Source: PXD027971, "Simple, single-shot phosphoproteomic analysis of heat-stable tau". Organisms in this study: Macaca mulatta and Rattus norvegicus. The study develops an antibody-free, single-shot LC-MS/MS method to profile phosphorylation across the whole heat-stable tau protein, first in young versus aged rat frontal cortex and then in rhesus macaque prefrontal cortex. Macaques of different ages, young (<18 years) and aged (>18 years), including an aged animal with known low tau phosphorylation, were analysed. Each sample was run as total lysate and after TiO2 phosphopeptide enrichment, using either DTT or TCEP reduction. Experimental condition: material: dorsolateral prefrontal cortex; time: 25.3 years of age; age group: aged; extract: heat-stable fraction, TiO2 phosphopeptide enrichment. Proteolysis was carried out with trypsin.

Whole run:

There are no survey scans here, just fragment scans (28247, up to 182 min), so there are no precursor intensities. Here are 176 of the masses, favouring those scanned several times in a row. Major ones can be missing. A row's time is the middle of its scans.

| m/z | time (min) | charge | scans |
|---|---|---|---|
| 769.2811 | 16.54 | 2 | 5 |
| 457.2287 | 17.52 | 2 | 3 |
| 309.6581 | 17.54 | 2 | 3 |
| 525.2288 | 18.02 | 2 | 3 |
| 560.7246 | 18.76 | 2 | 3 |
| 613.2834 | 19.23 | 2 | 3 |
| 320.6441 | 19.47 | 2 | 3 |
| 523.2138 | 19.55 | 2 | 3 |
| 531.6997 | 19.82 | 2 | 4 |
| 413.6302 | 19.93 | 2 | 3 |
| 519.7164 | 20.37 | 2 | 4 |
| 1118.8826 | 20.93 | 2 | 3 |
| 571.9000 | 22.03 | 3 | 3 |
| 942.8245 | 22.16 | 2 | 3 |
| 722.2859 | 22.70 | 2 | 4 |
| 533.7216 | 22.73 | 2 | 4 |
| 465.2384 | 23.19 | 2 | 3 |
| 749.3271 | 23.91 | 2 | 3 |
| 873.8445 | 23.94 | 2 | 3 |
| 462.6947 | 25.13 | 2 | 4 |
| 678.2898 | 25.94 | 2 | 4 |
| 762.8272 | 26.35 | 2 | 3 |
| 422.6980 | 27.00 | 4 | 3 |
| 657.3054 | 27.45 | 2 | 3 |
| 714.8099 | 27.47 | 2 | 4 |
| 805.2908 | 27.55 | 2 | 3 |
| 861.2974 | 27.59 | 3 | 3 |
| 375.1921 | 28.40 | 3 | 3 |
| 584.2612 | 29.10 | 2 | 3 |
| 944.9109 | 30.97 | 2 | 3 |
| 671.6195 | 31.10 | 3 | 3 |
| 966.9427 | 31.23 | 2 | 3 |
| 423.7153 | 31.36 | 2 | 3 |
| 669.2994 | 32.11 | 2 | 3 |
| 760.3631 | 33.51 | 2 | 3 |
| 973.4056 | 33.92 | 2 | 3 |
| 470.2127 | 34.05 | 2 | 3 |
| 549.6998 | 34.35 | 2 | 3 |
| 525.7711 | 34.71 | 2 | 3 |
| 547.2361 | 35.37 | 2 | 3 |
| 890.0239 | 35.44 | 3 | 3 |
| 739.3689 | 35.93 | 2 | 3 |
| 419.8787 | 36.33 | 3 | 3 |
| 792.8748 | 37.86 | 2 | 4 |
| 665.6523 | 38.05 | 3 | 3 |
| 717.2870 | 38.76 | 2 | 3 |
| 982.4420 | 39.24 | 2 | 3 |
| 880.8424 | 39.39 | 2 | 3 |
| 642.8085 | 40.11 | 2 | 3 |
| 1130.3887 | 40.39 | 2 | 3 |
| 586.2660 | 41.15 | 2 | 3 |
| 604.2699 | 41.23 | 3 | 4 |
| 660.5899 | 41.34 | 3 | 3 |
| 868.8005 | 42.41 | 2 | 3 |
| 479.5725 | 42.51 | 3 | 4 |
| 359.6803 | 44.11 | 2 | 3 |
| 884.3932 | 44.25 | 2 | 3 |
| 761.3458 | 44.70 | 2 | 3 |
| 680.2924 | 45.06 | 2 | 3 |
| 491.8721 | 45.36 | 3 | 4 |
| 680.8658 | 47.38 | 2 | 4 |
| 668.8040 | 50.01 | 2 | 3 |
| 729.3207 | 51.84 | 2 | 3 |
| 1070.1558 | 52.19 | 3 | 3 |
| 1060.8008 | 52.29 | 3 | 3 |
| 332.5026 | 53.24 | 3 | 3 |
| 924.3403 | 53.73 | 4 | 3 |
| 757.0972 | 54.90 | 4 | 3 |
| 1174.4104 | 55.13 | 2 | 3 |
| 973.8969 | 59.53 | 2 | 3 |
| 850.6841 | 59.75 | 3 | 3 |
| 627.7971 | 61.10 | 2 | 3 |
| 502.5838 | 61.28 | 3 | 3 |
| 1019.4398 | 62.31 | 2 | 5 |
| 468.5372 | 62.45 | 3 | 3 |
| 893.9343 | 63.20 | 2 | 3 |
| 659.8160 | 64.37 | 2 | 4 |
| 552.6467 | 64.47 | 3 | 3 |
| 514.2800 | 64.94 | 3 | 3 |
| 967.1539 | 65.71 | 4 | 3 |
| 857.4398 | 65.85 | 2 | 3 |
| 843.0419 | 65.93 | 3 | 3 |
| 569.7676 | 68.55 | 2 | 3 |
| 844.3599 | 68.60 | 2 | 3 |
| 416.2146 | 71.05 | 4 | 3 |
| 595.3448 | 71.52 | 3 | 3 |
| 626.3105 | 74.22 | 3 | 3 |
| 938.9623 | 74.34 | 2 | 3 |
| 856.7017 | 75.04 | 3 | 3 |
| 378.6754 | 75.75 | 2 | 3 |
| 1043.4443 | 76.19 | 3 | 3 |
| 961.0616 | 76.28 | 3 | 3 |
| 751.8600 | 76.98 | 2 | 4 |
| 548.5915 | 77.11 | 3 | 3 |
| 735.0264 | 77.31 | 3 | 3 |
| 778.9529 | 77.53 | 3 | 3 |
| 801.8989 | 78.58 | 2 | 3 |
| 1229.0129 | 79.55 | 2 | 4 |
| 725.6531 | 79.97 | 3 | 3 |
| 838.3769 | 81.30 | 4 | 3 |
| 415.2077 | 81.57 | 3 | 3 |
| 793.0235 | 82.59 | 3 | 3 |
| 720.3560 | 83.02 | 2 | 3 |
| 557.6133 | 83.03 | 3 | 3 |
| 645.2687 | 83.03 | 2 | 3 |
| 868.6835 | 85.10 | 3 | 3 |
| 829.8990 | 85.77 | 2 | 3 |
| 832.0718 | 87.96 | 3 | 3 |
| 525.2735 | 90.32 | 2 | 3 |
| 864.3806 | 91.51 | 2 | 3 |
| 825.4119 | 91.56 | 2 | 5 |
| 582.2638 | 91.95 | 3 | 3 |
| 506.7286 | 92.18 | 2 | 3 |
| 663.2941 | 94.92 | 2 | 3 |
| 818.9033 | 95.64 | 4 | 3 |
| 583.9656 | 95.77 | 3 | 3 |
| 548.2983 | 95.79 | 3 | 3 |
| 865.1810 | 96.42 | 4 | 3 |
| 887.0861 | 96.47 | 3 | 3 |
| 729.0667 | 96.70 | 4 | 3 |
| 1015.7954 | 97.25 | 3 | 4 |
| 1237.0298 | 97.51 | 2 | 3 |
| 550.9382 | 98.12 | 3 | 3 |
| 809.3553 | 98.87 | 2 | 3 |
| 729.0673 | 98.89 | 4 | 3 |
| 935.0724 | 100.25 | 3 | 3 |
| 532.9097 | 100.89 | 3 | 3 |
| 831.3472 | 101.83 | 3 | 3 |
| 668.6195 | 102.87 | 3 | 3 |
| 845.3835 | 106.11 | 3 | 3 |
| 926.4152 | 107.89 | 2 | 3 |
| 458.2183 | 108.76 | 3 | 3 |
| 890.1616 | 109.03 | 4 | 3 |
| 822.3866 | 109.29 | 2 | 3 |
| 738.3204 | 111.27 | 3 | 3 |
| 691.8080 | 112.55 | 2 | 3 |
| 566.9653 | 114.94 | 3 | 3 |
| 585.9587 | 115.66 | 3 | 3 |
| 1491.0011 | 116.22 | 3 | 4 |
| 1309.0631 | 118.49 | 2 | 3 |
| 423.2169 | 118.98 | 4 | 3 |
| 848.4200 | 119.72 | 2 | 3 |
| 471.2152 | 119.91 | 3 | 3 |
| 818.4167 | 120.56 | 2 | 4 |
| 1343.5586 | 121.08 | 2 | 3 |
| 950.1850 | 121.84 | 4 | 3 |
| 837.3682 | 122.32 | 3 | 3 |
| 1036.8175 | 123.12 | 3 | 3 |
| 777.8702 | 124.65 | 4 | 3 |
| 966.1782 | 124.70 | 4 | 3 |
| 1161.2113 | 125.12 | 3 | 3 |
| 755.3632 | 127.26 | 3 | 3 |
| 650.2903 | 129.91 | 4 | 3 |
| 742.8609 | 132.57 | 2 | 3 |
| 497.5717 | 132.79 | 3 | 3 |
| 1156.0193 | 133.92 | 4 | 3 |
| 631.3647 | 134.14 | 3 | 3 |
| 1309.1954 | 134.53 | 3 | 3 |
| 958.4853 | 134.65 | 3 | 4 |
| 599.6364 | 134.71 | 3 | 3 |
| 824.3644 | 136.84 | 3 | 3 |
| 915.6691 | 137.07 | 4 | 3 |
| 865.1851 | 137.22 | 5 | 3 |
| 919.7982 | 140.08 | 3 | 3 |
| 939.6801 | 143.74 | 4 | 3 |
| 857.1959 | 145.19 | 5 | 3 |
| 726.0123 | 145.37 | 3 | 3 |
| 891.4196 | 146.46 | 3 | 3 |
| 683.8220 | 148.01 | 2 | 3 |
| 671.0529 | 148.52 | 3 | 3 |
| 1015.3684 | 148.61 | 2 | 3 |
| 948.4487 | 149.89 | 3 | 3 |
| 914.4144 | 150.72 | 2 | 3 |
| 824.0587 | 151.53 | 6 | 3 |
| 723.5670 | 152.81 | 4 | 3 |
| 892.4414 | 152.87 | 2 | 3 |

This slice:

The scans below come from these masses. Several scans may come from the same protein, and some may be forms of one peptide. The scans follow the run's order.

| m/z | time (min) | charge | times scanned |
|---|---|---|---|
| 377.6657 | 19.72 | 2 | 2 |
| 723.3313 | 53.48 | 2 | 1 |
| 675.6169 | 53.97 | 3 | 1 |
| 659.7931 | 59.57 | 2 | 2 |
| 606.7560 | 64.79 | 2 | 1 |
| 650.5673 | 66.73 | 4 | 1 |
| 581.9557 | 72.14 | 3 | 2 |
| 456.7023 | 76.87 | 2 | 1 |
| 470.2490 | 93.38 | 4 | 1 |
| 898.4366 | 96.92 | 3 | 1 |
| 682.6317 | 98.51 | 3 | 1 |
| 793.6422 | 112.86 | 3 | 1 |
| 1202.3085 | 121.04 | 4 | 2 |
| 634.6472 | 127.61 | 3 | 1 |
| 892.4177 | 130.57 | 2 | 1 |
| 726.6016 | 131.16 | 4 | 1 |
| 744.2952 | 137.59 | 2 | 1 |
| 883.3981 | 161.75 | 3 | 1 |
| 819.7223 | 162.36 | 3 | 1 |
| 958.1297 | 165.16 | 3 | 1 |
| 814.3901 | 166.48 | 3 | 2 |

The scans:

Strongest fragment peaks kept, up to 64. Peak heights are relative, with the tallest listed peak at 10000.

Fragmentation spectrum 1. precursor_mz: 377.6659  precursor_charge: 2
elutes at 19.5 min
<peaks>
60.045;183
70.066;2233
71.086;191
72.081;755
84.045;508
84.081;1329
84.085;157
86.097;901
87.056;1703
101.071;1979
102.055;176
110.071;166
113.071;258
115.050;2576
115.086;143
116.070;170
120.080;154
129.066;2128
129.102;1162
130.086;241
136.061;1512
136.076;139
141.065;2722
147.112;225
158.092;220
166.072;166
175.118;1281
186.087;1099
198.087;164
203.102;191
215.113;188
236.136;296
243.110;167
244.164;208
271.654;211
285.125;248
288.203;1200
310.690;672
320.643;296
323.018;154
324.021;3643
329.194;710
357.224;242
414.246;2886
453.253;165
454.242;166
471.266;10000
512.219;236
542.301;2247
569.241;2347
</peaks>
Matched peaks: y1 +R = 175.118; y2 +L = 288.203; y4 +GS[Phospho] = 512.219; y5 +G = 569.241; y5(2+) = 285.125; y6(2+) +A = 320.643; b2 +GG = 115.050; b3 +A = 186.087; b4 +G = 243.110; y3-H3PO4 = 357.224; y4-H3PO4 = 414.246; y5-H3PO4 = 471.266; y5-H3PO4(2+) = 236.136; y6-H3PO4 = 542.301; y6-H3PO4(2+) = 271.654; a2 = 87.056; a3 = 158.092; a4 = 215.113; internal GA-CO = 101.071; internal GA = 129.066; immonium L/I = 86.097
Rank 1: GGAGGS[Phospho]LR (90%)

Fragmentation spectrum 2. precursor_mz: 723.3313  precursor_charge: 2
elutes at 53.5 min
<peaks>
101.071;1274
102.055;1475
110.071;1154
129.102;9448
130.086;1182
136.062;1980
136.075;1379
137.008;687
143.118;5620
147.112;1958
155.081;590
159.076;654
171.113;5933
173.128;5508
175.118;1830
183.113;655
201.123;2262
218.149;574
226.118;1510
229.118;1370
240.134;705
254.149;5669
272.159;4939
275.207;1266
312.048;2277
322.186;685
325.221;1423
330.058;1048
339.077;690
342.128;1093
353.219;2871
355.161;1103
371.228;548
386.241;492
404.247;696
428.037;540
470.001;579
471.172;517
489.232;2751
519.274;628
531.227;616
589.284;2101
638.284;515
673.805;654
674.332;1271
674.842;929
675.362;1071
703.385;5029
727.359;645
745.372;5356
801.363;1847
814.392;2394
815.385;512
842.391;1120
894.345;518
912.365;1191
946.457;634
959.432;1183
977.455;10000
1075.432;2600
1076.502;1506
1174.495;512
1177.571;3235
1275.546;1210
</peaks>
Matched peaks: y1 +K = 147.112; y2 +K = 275.207; y3 +E = 404.247; y4 +D = 519.274; y6 +PE = 745.372; y7 +S[Phospho] = 912.365; y8 +Y = 1075.432; y9 +V = 1174.495; y10 +T = 1275.546; y10(2+) = 638.284; b2 +AV = 171.113; b3 +T = 272.159; b4 +V = 371.228; y1-H2O = 129.102; y1-NH3 = 130.086; y3-H2O = 386.241; y6-H2O = 727.359; y7-H3PO4 = 814.392; y8-H3PO4 = 977.455; y8-H3PO4(2+) = 489.232; y10-H3PO4 = 1177.571; y10-H3PO4(2+) = 589.284; b3-H2O = 254.149; b4-H2O = 353.219; a2 = 143.118; precursor-H3PO4(2+) = 674.332; internal VT-CO = 173.128; internal VT-H2O = 183.113; internal VT = 201.123; internal PED = 342.128; internal PEDE = 471.172; immonium E = 102.055; immonium Y = 136.075
Rank 1: AVTVYS[Phospho]PEDEKK (99%)

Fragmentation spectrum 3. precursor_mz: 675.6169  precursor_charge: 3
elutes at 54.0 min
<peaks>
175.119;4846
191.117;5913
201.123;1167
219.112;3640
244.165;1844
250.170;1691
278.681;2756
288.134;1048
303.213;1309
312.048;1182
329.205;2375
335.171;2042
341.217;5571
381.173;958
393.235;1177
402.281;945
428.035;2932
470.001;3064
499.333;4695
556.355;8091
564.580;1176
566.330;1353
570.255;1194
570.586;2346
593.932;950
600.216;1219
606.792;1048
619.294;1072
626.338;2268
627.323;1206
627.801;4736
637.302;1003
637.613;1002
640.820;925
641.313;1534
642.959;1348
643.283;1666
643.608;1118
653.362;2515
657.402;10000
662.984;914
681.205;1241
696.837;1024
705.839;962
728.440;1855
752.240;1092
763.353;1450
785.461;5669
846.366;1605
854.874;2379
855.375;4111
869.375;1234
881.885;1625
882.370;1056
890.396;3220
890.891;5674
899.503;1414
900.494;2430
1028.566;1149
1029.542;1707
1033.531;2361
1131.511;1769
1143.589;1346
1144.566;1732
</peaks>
Matched peaks: y1 +R = 175.119; y2 +K = 303.213; y3 +V = 402.281; y4 +P = 499.333; y4(2+) = 250.170; y5 +G = 556.355; y5(2+) = 278.681; y6 +T = 657.402; y6(2+) = 329.205; y7 +A = 728.440; y8 +G = 785.461; y8(2+) = 393.235; y9 +N = 899.503; y12(2+) +HDE = 640.820; b2 +FA = 219.112; y16-H3PO4(2+) = 854.874; y17-H3PO4(2+) = 890.396; b3-H3PO4 = 288.134; b11-H3PO4(2+) = 600.216; a2 = 191.117; precursor-H3PO4(3+) = 642.959; y16-H3PO4(2+)+i = 855.375; y17-H3PO4(2+)+i = 890.891
Rank 1: FAS[Phospho]DDEHDENGATGPVKR (99%)

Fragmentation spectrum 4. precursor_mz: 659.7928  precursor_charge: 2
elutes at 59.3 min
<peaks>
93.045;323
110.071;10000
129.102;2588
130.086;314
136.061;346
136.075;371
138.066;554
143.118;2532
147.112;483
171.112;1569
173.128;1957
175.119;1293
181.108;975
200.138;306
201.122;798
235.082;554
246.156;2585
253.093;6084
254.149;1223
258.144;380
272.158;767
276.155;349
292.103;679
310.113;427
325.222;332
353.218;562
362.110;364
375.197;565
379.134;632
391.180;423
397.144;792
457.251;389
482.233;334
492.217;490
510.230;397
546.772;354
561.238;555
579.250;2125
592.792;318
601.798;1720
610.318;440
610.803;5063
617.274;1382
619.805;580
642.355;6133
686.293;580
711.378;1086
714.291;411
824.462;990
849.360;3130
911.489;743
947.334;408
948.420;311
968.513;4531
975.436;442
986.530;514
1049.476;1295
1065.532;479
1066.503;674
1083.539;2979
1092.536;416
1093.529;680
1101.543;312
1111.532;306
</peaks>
Matched peaks: y1 +K = 147.112; y2 +E = 276.155; y3 +D = 391.180; y5 +PE = 617.274; y7 +YS[Phospho] = 947.334; b2 +AV = 171.112; b3 +T = 272.158; y1-H2O = 129.102; y1-NH3 = 130.086; y2-H2O = 258.144; y6-H3PO4 = 686.293; y7-H3PO4 = 849.360; y8-H3PO4 = 948.420; y9-H3PO4 = 1049.476; b3-H2O = 254.149; b4-H2O = 353.218; a2 = 143.118; immonium Y = 136.075
Rank 1: AVTVYS[Phospho]PEDEK at M+1 (98%)

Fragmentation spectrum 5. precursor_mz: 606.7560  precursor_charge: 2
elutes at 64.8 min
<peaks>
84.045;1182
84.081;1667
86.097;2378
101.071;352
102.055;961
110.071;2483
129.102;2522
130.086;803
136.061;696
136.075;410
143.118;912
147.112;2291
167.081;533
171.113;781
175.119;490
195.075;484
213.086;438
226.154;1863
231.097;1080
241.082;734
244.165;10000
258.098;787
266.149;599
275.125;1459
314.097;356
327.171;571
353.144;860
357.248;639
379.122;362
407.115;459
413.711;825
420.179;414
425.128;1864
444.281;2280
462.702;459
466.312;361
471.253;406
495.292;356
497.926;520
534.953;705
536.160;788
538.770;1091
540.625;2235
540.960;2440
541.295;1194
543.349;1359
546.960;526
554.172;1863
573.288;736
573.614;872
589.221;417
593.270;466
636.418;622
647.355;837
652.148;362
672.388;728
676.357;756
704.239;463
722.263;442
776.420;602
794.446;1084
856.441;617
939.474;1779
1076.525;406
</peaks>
Matched peaks: y1 +K = 147.112; y2 +P = 244.165; y3 +L = 357.248; y4 +S = 444.281; y5 +V = 543.349; y6 +E = 672.388; y1-H2O = 129.102; y1-NH3 = 130.086; y2-H2O = 226.154; y8-H3PO4 = 856.441; b2-H2O = 241.082; b5-H2O = 652.148; a1 = 102.055; a2 = 231.097; immonium E-H2O = 84.045; immonium K-NH3 = 84.081; immonium L/I = 86.097
Rank 1: EES[Phospho]DEVSLPK (99%)

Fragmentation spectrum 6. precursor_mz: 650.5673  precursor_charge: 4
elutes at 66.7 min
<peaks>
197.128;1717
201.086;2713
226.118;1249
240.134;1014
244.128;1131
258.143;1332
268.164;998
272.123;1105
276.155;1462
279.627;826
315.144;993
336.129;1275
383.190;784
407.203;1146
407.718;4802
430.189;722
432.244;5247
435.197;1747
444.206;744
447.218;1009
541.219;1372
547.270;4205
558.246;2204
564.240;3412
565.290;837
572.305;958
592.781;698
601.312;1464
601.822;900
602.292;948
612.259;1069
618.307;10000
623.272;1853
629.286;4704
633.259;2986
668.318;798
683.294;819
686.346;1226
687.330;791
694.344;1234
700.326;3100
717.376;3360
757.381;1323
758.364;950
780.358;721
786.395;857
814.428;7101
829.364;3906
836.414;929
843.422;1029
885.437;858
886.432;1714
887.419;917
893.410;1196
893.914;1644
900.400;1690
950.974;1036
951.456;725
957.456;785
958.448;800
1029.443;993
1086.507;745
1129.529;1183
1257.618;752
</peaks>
Matched peaks: -
Rank 1: unknown

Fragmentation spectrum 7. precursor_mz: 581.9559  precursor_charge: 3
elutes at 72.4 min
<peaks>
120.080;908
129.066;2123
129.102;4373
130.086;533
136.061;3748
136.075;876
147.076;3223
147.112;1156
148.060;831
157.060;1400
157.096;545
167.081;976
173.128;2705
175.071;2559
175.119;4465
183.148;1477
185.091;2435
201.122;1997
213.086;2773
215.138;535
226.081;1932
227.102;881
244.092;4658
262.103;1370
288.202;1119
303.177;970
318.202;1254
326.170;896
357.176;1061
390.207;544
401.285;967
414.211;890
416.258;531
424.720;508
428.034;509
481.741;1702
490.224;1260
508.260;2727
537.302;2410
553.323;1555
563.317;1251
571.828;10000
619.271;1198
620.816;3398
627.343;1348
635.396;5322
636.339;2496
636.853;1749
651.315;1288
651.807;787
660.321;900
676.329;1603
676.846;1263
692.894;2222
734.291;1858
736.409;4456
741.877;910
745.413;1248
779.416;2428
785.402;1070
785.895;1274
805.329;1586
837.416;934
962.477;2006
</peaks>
Matched peaks: y1 +R = 175.119; y2 +L = 288.202; y3 +L = 401.285; y5 +PH = 635.396; y5(2+) = 318.202; y8(2+) +RGS[Phospho] = 508.260; y10(2+) +PQ = 620.816; y12(2+) +LE = 741.877; y13(2+) +S = 785.402; b2 +SS = 175.071; b3 +S = 262.103; y10-H3PO4(2+) = 571.828; y11-H2O(2+) = 676.329; y12-H3PO4(2+) = 692.894; y13-H3PO4(2+) = 736.409; b2-H2O = 157.060; b3-H2O = 244.092; b4-H2O = 357.176; a2 = 147.076; internal SL-CO = 173.128; internal SL = 201.122; internal EP = 227.102
Rank 1: SSSLEPQRGS[Phospho]PHLLR (99%)

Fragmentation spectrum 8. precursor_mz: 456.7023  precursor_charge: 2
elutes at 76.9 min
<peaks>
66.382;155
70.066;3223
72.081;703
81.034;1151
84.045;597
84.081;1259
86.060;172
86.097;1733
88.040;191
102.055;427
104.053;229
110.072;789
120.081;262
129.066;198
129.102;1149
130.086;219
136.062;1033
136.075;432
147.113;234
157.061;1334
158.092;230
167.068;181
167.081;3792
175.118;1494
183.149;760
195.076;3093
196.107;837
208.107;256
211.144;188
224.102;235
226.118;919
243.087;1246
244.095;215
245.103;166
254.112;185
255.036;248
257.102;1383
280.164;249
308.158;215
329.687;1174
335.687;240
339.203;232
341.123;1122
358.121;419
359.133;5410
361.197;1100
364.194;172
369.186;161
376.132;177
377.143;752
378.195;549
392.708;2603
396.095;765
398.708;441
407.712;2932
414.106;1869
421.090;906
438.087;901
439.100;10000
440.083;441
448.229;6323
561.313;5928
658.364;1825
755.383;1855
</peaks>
Matched peaks: y1 +R = 175.118; y2 +W = 361.197; y3 +S = 448.229; y4 +L = 561.313; y5 +P = 658.364; y5(2+) = 329.687; b2 +SS[Phospho] = 255.036; y1-NH3 = 158.092; y6-H3PO4(2+) = 364.194; b2-H3PO4 = 157.061; b3-H3PO4 = 254.112; precursor-H3PO4(2+) = 407.712; immonium P = 70.066; immonium L/I = 86.097
Rank 1: SS[Phospho]PLSWR (90%); else S[Phospho]SPLSWR (5%)
Same sequence; the site is what is uncertain.

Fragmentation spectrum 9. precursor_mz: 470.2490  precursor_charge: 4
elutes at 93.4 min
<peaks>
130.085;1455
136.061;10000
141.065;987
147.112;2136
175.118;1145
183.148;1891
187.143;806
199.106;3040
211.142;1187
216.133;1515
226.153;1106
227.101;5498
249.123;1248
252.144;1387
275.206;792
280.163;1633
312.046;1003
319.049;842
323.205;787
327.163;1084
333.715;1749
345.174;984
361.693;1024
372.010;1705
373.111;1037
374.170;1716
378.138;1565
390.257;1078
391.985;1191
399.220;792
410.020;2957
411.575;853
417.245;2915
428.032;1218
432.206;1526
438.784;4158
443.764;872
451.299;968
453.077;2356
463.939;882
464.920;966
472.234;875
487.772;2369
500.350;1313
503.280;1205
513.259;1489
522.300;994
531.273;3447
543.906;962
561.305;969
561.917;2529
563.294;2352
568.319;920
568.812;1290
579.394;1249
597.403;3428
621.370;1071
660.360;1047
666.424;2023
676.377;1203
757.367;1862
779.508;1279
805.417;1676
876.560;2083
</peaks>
Matched peaks: -
Rank 1: unassigned

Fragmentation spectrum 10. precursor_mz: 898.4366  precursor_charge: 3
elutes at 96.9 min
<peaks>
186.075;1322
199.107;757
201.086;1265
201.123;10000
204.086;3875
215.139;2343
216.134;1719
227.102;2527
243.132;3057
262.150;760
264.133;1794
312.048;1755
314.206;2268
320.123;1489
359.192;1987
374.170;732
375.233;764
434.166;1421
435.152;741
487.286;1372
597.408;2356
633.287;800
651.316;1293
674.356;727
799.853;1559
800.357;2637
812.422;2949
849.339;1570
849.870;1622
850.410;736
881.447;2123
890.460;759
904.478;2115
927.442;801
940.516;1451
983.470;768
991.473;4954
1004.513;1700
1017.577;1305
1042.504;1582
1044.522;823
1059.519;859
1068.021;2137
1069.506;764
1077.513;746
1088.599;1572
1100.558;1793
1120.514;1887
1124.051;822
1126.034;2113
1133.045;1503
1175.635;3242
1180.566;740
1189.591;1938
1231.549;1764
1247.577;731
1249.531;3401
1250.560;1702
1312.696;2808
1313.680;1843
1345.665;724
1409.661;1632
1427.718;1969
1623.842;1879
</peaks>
Matched peaks: y3 +TVR = 375.233; y8 = 904.478; y9 +L = 1017.577; y10 +A = 1088.599; y11 +S = 1175.635; y12 +H = 1312.696; y13 +D = 1427.718; y15 +PV = 1623.842; y15(2+) = 812.422; b2 +TV = 201.123; b3 +L = 314.206; y17-H3PO4(2+) = 890.460; b12-H3PO4 = 1069.506; internal SALS = 359.192
Rank 1: TVLEGGTASSS[Phospho]PVDHSALSNQSLTVR (65%); else TVLEGGTASS[Phospho]SPVDHSALSNQSLTVR (15%); else TVLEGGTAS[Phospho]SSPVDHSALSNQSLTVR (5%)
Same sequence; the site is what is uncertain.

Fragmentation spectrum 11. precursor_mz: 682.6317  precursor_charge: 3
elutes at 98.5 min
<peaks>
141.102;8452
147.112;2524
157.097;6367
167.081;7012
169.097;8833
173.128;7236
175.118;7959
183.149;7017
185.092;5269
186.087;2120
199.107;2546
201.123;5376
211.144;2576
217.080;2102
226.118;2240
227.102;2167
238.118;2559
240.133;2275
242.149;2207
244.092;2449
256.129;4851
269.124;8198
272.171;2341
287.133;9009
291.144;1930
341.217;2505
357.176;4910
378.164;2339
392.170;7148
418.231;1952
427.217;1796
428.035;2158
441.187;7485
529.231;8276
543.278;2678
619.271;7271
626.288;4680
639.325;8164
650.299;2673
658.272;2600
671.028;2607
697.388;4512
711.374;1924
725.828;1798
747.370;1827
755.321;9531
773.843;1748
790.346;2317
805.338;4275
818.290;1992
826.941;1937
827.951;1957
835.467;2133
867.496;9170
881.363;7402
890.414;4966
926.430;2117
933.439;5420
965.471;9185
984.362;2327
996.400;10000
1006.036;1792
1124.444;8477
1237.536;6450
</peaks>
Matched peaks: y1 +R = 175.118; y3 +C[Carbamidomethyl]G = 392.170; y4 +H = 529.231; y5 +E = 658.272; y6 +P = 755.321; y6(2+) = 378.164; b2 +AP = 169.097; b3 +S = 256.129; b7 = 711.374; y8-H3PO4 = 881.363; y8-H3PO4(2+) = 441.187; y9-H3PO4 = 996.400; y10-H3PO4 = 1124.444; y11-H3PO4 = 1237.536; y11-H3PO4(2+) = 619.271; y13-H3PO4(2+) = 725.828; y14-H3PO4(2+) = 790.346; y16-H3PO4(2+) = 890.414; b3-H2O = 238.118; a2 = 141.102; internal PS-CO = 157.097; internal PS-H2O = 167.081; internal SI-CO = 173.128; internal PS = 185.092; internal PE-CO = 199.107; internal SI = 201.123; internal PE = 227.102; internal LQ = 242.149; internal EN = 244.092; internal VLQ = 341.217; internal IEN = 357.176; internal PSIE = 427.217
Rank 1: APSIENVLQDGS[Phospho]PEHC[Carbamidomethyl]GR (99%)

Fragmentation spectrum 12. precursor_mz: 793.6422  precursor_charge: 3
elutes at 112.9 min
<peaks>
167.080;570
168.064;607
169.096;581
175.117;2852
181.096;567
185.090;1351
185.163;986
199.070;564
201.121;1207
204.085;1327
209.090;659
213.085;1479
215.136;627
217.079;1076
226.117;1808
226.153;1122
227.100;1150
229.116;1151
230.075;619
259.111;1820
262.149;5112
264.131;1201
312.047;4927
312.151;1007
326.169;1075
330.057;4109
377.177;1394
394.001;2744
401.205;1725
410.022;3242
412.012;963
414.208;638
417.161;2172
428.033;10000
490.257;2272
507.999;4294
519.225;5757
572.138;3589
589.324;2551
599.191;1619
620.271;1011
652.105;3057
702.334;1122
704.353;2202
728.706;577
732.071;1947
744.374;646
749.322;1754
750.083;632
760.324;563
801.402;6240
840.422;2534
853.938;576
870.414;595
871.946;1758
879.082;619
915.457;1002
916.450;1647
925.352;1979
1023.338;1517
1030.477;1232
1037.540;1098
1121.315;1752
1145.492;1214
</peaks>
Matched peaks: y1 +R = 175.117; y2 +S = 262.149; y3 +D = 377.177; y4 +L = 490.257; y5 +V = 589.324; y6 +D = 704.353; y7 +P = 801.402; y7(2+) = 401.205; y8 +N = 915.457; y9 +D = 1030.477; y10 +D = 1145.492; b3 +HYL = 414.208; b8 = 1121.315; b8-H3PO4 = 1023.338; internal PDV = 312.151
Rank 1: HYLS[Phospho]S[Phospho]EDELDDNPDVLDSR (90%); else HY[Phospho]LS[Phospho]SEDELDDNPDVLDSR (5%)
Same sequence; the site is what is uncertain.

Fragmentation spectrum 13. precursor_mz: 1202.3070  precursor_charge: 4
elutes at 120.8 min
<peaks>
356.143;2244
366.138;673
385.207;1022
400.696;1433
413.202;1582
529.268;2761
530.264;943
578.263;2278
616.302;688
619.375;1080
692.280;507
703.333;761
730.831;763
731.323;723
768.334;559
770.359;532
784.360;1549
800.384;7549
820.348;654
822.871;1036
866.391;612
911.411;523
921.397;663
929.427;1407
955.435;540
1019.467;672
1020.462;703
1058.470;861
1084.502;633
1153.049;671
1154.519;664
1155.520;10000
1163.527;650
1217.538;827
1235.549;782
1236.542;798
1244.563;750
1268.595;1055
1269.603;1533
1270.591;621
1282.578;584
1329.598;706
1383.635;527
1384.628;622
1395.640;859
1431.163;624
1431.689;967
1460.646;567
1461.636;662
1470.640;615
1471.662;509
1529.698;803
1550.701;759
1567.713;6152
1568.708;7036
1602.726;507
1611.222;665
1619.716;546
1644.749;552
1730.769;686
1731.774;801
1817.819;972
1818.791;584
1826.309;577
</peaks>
Matched peaks: -
Rank 1: unassigned

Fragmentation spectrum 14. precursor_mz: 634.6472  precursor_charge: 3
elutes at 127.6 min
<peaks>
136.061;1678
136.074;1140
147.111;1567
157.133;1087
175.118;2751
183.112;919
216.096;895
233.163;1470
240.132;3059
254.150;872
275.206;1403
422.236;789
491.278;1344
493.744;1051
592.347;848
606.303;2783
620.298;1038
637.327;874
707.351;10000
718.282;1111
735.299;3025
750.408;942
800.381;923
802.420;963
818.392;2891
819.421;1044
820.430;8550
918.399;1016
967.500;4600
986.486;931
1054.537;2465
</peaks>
Matched peaks: y1 +K = 147.111; y2 +K = 275.206; y4 +SE = 491.278; y5 +D = 606.303; y6 +T = 707.351; y7 +L = 820.430; y8 +F = 967.500; y9 +S = 1054.537; b2 +[Gln->pyro-Glu]-QK = 240.132; b6 = 735.299; y7-H2O = 802.420; b4-H3PO4 = 422.236; b6-H3PO4 = 637.327; b7-H3PO4 = 750.408; internal TN = 216.096
Rank 1: [Gln->pyro-Glu]-QKS[Phospho]LTNLSFLTDSEKK (85%); else [Gln->pyro-Glu]-QKSLT[Phospho]NLSFLTDSEKK (15%)
Same sequence; the site is what is uncertain.

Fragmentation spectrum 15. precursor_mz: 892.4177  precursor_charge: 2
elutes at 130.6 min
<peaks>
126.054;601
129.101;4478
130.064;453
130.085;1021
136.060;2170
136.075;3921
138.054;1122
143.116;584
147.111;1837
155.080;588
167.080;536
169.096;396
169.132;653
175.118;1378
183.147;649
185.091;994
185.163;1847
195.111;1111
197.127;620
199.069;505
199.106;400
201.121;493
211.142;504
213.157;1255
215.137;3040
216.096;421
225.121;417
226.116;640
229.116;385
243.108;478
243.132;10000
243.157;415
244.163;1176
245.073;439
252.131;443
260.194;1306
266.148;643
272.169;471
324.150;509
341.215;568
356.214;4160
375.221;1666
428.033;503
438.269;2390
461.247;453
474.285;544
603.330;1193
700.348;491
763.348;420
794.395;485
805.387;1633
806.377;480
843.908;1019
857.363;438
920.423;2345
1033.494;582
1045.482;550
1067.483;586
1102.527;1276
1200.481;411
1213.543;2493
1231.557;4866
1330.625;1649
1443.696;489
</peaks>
Matched peaks: y1 +K = 147.111; y2 +L = 260.194; y3 +D = 375.221; y4 +V = 474.285; y5 +E = 603.330; y7 +SD = 805.387; y9 +LD = 1033.494; y10 +S[Phospho] = 1200.481; b2 +LE = 243.132; b3 +L = 356.214; y1-H2O = 129.101; y1-NH3 = 130.085; y6-H2O = 700.348; y11-H3PO4 = 1231.557; y12-H3PO4 = 1330.625; y13-H3PO4 = 1443.696; b2-H2O = 225.121; a2 = 215.137; internal LV-CO = 185.163; internal VE-CO = 201.121; internal LV = 213.157; internal VE = 229.116; internal DE = 245.073
Rank 1: LELVES[Phospho]LDSDEVDLK (99%)

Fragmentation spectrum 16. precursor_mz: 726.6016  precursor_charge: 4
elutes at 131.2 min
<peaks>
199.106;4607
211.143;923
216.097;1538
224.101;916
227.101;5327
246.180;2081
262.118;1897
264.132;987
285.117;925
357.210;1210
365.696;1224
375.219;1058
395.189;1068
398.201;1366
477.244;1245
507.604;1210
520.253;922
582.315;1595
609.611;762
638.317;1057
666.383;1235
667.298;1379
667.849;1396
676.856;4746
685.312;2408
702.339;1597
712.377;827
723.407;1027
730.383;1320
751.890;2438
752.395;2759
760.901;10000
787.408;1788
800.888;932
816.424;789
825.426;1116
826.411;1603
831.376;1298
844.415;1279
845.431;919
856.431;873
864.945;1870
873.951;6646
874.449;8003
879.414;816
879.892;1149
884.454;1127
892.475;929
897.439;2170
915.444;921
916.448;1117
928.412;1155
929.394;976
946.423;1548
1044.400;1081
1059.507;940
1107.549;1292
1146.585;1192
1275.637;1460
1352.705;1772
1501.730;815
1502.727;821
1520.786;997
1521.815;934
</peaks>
Matched peaks: -
Rank 1: not identified

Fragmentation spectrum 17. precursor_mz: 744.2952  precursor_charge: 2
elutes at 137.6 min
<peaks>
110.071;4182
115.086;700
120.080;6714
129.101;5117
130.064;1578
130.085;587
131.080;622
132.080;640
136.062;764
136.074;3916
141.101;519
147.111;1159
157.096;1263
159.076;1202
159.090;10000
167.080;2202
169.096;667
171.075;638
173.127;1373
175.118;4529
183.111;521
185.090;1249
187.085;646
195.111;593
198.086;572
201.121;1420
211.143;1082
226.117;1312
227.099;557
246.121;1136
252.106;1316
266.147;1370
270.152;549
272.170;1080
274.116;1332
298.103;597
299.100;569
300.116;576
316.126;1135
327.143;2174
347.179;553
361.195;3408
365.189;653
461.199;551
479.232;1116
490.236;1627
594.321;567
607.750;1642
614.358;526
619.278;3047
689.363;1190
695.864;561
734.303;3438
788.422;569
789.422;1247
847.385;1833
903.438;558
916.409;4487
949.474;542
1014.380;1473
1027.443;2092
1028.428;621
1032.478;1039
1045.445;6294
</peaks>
Matched peaks: y1 +R = 175.118; y2 +W = 361.195; y3 +E = 490.236; y4 +E = 619.278; y5 +D = 734.303; y6 +L = 847.385; y7 +S[Phospho] = 1014.380; b2 +AS = 159.076; y7-H3PO4 = 916.409; y8-H3PO4 = 1045.445; b3-H2O = 327.143; a2 = 131.080; internal SW-CO = 246.121; internal SW = 274.116; internal WE = 316.126; immonium W = 159.090
Rank 1: ASWES[Phospho]LDEEWR (99%)

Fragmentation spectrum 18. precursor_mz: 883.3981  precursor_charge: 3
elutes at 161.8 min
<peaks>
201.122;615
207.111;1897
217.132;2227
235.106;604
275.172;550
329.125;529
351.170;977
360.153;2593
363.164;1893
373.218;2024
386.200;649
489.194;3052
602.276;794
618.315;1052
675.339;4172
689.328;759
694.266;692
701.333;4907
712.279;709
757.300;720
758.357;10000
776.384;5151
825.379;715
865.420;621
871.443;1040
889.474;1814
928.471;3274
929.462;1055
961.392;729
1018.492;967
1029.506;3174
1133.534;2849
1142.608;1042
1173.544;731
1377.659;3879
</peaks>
Matched peaks: y2 +QK = 275.172; y5 +SQQ = 618.315; y6 +G = 675.339; y7 +T = 776.384; y8 +I = 889.474; y10 +DE = 1133.534; y12 +PF = 1377.659; y12(2+) = 689.328; y3-NH3 = 386.200; b7-H3PO4 = 757.300; b9-H3PO4 = 961.392; b11-H3PO4 = 1173.544; internal PFD = 360.153; internal PFDE = 489.194; internal PFDEI = 602.276
Rank 1: S[Phospho]ESNEDLFGLVPFDEITGSQQQK (55%); else SES[Phospho]NEDLFGLVPFDEITGSQQQK (35%)
Same sequence; the site is what is uncertain.

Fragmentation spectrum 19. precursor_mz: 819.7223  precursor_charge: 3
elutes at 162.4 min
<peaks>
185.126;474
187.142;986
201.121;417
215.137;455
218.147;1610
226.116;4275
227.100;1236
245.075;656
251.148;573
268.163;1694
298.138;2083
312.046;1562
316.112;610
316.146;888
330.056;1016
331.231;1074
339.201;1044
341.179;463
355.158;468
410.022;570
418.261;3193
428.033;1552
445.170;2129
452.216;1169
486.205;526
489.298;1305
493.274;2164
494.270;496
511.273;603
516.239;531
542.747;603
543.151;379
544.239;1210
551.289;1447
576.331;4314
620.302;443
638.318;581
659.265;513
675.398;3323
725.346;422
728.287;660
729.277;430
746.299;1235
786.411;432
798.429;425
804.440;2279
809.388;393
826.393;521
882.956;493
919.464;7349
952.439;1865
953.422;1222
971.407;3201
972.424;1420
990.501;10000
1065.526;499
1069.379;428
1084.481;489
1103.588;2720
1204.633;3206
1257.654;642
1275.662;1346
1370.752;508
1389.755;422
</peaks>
Matched peaks: y2 +AK = 218.147; y3 +L = 331.231; y4 +S = 418.261; y5 +A = 489.298; y6 +S = 576.331; y7 +V = 675.398; y8 +E = 804.440; y9 +D = 919.464; y10 +A = 990.501; y11 +L = 1103.588; y12 +T = 1204.633; y13 +A = 1275.662; b2 +SI = 201.121; b3 +D = 316.146; b9 = 1069.379; y13-H2O = 1257.654; y14-H2O = 1370.752; y16-H2O(2+) = 798.429; b3-H2O = 298.138; b4-H2O = 445.170; b5-H2O = 544.239; b6-H2O = 659.265; b7-H3PO4 = 746.299; b9-H3PO4 = 971.407; b10-H3PO4 = 1084.481; internal LA = 185.126; internal TL-CO = 187.142; internal TL = 215.137; internal PQ = 226.116; internal DE = 245.075; internal ADE = 316.112; internal PQL = 339.201
Rank 1: SIDM[Oxidation]VDS[Phospho]PQLATLADEVSASLAK (60%); else S[Phospho]IDM[Oxidation]VDSPQLATLADEVSASLAK (35%)
Same sequence; the site is what is uncertain.

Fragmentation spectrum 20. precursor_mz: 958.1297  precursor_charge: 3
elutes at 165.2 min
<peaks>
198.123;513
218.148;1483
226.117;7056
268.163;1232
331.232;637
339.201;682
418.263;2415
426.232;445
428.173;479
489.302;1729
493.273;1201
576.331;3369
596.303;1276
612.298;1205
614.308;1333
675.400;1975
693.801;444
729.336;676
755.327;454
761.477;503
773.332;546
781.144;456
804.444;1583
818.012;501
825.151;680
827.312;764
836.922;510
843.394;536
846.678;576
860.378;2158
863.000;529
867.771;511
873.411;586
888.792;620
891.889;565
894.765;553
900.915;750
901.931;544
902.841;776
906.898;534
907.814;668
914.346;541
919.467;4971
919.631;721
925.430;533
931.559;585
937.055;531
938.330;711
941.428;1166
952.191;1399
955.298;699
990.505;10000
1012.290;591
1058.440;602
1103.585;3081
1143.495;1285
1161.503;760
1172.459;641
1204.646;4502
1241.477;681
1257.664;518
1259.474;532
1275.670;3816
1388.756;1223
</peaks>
Matched peaks: y2 +AK = 218.148; y3 +L = 331.232; y4 +S = 418.263; y5 +A = 489.302; y6 +S = 576.331; y7 +V = 675.400; y8 +E = 804.444; y9 +D = 919.467; y10 +A = 990.505; y11 +L = 1103.585; y13 +AT = 1275.670; y14 +L = 1388.756; b8 = 827.312; b12 = 1259.474; y13-H2O = 1257.664; b7-H3PO4 = 614.308; b8-H3PO4 = 729.336; b9-H3PO4 = 860.378; b12-H3PO4 = 1161.503; b12-H2O = 1241.477; internal PQ-CO = 198.123; internal PQ = 226.117; internal PQL = 339.201; internal SPQL = 426.232; internal DSPQ = 428.173
Rank 1: VSSTGS[Phospho]IDMVDSPQLATLADEVSASLAK (30%); else VSS[Phospho]TGSIDMVDSPQLATLADEVSASLAK (25%); else VS[Phospho]STGSIDMVDSPQLATLADEVSASLAK (25%); else VSST[Phospho]GSIDMVDSPQLATLADEVSASLAK (15%)
Same sequence; the site is what is uncertain.

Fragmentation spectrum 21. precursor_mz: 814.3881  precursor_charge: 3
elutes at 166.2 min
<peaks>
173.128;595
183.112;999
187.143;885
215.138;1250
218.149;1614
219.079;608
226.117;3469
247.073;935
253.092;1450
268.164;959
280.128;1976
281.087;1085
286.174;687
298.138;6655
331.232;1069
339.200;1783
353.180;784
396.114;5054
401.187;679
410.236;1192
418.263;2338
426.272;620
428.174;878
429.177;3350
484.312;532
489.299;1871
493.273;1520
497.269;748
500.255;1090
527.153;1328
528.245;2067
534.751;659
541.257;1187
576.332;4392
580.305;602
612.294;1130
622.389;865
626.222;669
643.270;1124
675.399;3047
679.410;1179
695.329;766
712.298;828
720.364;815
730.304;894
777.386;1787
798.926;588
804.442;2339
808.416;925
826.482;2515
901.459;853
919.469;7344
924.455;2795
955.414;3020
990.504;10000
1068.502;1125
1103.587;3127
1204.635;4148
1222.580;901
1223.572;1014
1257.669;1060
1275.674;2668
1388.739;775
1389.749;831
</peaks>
Matched peaks: y2 +AK = 218.149; y3 +L = 331.232; y4 +S = 418.263; y5 +A = 489.299; y6 +S = 576.332; y7 +V = 675.399; y8 +E = 804.442; y9 +D = 919.469; y10 +A = 990.504; y11 +L = 1103.587; y12 +T = 1204.635; y13 +A = 1275.674; b2 +S[Phospho]I = 281.087; b3 +D = 396.114; b4 +M = 527.153; b5 +V = 626.222; y9-H2O = 901.459; y13-H2O = 1257.669; y16-NH3(2+) = 798.926; b2-H3PO4 = 183.112; b3-H3PO4 = 298.138; b4-H3PO4 = 429.177; b5-H3PO4 = 528.245; b6-H3PO4 = 643.270; b7-H3PO4 = 730.304; b9-H3PO4 = 955.414; b10-H3PO4 = 1068.502; a2 = 253.092; internal TL-CO = 187.143; internal TL = 215.138; internal DM-CO = 219.079; internal PQ = 226.117; internal DM = 247.073; internal LAT-H2O = 268.164; internal LAT = 286.174; internal PQL = 339.200; internal PQLA = 410.236; internal DSPQ = 428.174
Rank 1: S[Phospho]IDMVDSPQLATLADEVSASLAK (99%)

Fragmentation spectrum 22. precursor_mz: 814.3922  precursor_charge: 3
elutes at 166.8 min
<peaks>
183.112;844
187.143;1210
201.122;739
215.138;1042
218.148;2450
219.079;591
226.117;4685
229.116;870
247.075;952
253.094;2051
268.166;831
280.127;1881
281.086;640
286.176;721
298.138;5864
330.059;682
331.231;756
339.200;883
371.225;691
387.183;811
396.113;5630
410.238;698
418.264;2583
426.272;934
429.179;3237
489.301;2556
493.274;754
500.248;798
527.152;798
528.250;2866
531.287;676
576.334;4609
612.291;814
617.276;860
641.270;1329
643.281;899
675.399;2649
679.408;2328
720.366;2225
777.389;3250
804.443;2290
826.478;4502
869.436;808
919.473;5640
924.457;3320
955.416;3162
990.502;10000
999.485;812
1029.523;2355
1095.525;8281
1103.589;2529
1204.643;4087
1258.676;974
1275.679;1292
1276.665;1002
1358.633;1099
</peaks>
The same precursor as scan 21. Recurring here: that scan's y6, y7, y8, y9, y10, y11, y12 and y13.
Matched peaks: y2 +AK = 218.148; y3 +L = 331.231; y4 +S = 418.264; y5 +A = 489.301; y6 +S = 576.334; y7 +V = 675.399; y8 +E = 804.443; y9 +D = 919.473; y10 +A = 990.502; y11 +L = 1103.589; y12 +T = 1204.643; y13 +A = 1275.679; b2 +S[Phospho]I = 281.086; b3 +D = 396.113; b4 +M = 527.152; y2-NH3 = 201.122; b2-H3PO4 = 183.112; b3-H3PO4 = 298.138; b4-H3PO4 = 429.179; b5-H3PO4 = 528.250; b6-H3PO4 = 643.281; b9-H3PO4 = 955.416; a2 = 253.094; internal TL-CO = 187.143; internal TL = 215.138; internal DM-CO = 219.079; internal PQ = 226.117; internal ID = 229.116; internal DM = 247.075; internal LAT-H2O = 268.166; internal LAT = 286.176; internal PQL = 339.200; internal EVSA = 387.183; internal PQLA = 410.238
Rank 1: S[Phospho]IDMVDSPQLATLADEVSASLAK (99%)

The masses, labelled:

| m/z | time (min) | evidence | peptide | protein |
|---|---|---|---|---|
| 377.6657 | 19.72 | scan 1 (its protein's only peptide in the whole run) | GGAGGS[Phospho]LR | TRIL (rests on one peptide) |
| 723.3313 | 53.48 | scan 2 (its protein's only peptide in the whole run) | AVTVYS[Phospho]PEDEKK | KIAA0513 (F7HN29) (rests on one peptide) |
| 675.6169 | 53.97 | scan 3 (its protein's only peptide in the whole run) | FAS[Phospho]DDEHDENGATGPVKR | SSB (rests on one peptide) |
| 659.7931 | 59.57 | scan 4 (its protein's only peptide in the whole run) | AVTVYS[Phospho]PEDEK at M+1 | KIAA0513 (F7HN29) (rests on one peptide) |
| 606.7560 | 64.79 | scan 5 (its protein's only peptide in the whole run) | EES[Phospho]DEVSLPK | EPG5 (rests on one peptide) |
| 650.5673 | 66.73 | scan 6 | unknown | - |
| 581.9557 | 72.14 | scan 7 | SSSLEPQRGS[Phospho]PHLLR | TMCC2 |
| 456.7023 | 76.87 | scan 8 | SS[Phospho]PLSWR (site uncertain) | NAV1 |
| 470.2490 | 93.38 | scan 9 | unknown | - |
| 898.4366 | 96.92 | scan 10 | TVLEGGTASSS[Phospho]PVDHSALSNQSLTVR (site uncertain) | BOD1L1 |
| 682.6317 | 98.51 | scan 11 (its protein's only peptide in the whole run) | APSIENVLQDGS[Phospho]PEHC[Carbamidomethyl]GR | E3 ubiquitin-protein ligase (G7NPJ3) (rests on one peptide) |
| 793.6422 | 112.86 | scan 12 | HYLS[Phospho]S[Phospho]EDELDDNPDVLDSR (site uncertain) | BOD1L1 |
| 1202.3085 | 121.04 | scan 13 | unknown | - |
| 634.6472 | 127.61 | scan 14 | [Gln->pyro-Glu]-QKS[Phospho]LTNLSFLTDSEKK (site uncertain) | NAV1 |
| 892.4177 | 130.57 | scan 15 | LELVES[Phospho]LDSDEVDLK | NAV1 |
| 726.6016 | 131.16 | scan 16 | unknown | - |
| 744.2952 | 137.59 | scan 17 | ASWES[Phospho]LDEEWR | CDC42EP1 |
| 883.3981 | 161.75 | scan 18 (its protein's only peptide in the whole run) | S[Phospho]ESNEDLFGLVPFDEITGSQQQK (site uncertain) | BMP2K (rests on one peptide) |
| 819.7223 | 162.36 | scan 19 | SIDM[Oxidation]VDS[Phospho]PQLATLADEVSASLAK (site uncertain) | MAPT |
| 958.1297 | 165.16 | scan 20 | VSSTGS[Phospho]IDMVDSPQLATLADEVSASLAK (site uncertain) | MAPT |
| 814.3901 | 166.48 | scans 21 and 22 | S[Phospho]IDMVDSPQLATLADEVSASLAK | MAPT |

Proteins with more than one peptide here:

- Scans 2 and 4: 2 peptides of KIAA0513 (KIAA0513, F7HN29). These scans cover residues 274-285 of its 411 residues.
- Scans 8, 14 and 15: 3 peptides of Neuron navigator 1 (NAV1, A0A1D5QAQ3). These scans cover residues 372-387, 595-601 and 656-670 of its 2158 residues.
- Scans 10 and 12: 2 peptides of Biorientation of chromosomes in cell division 1 like 1 (BOD1L1, A0A1D5QXB9). These scans cover residues 1306-1331 and 2773-2791 of its 3048 residues.
- Scans 19, 20, 21 and 22: 2 peptides of Microtubule-associated protein tau (MAPT, P57786). These scans cover residues 429-456 of its 459 residues.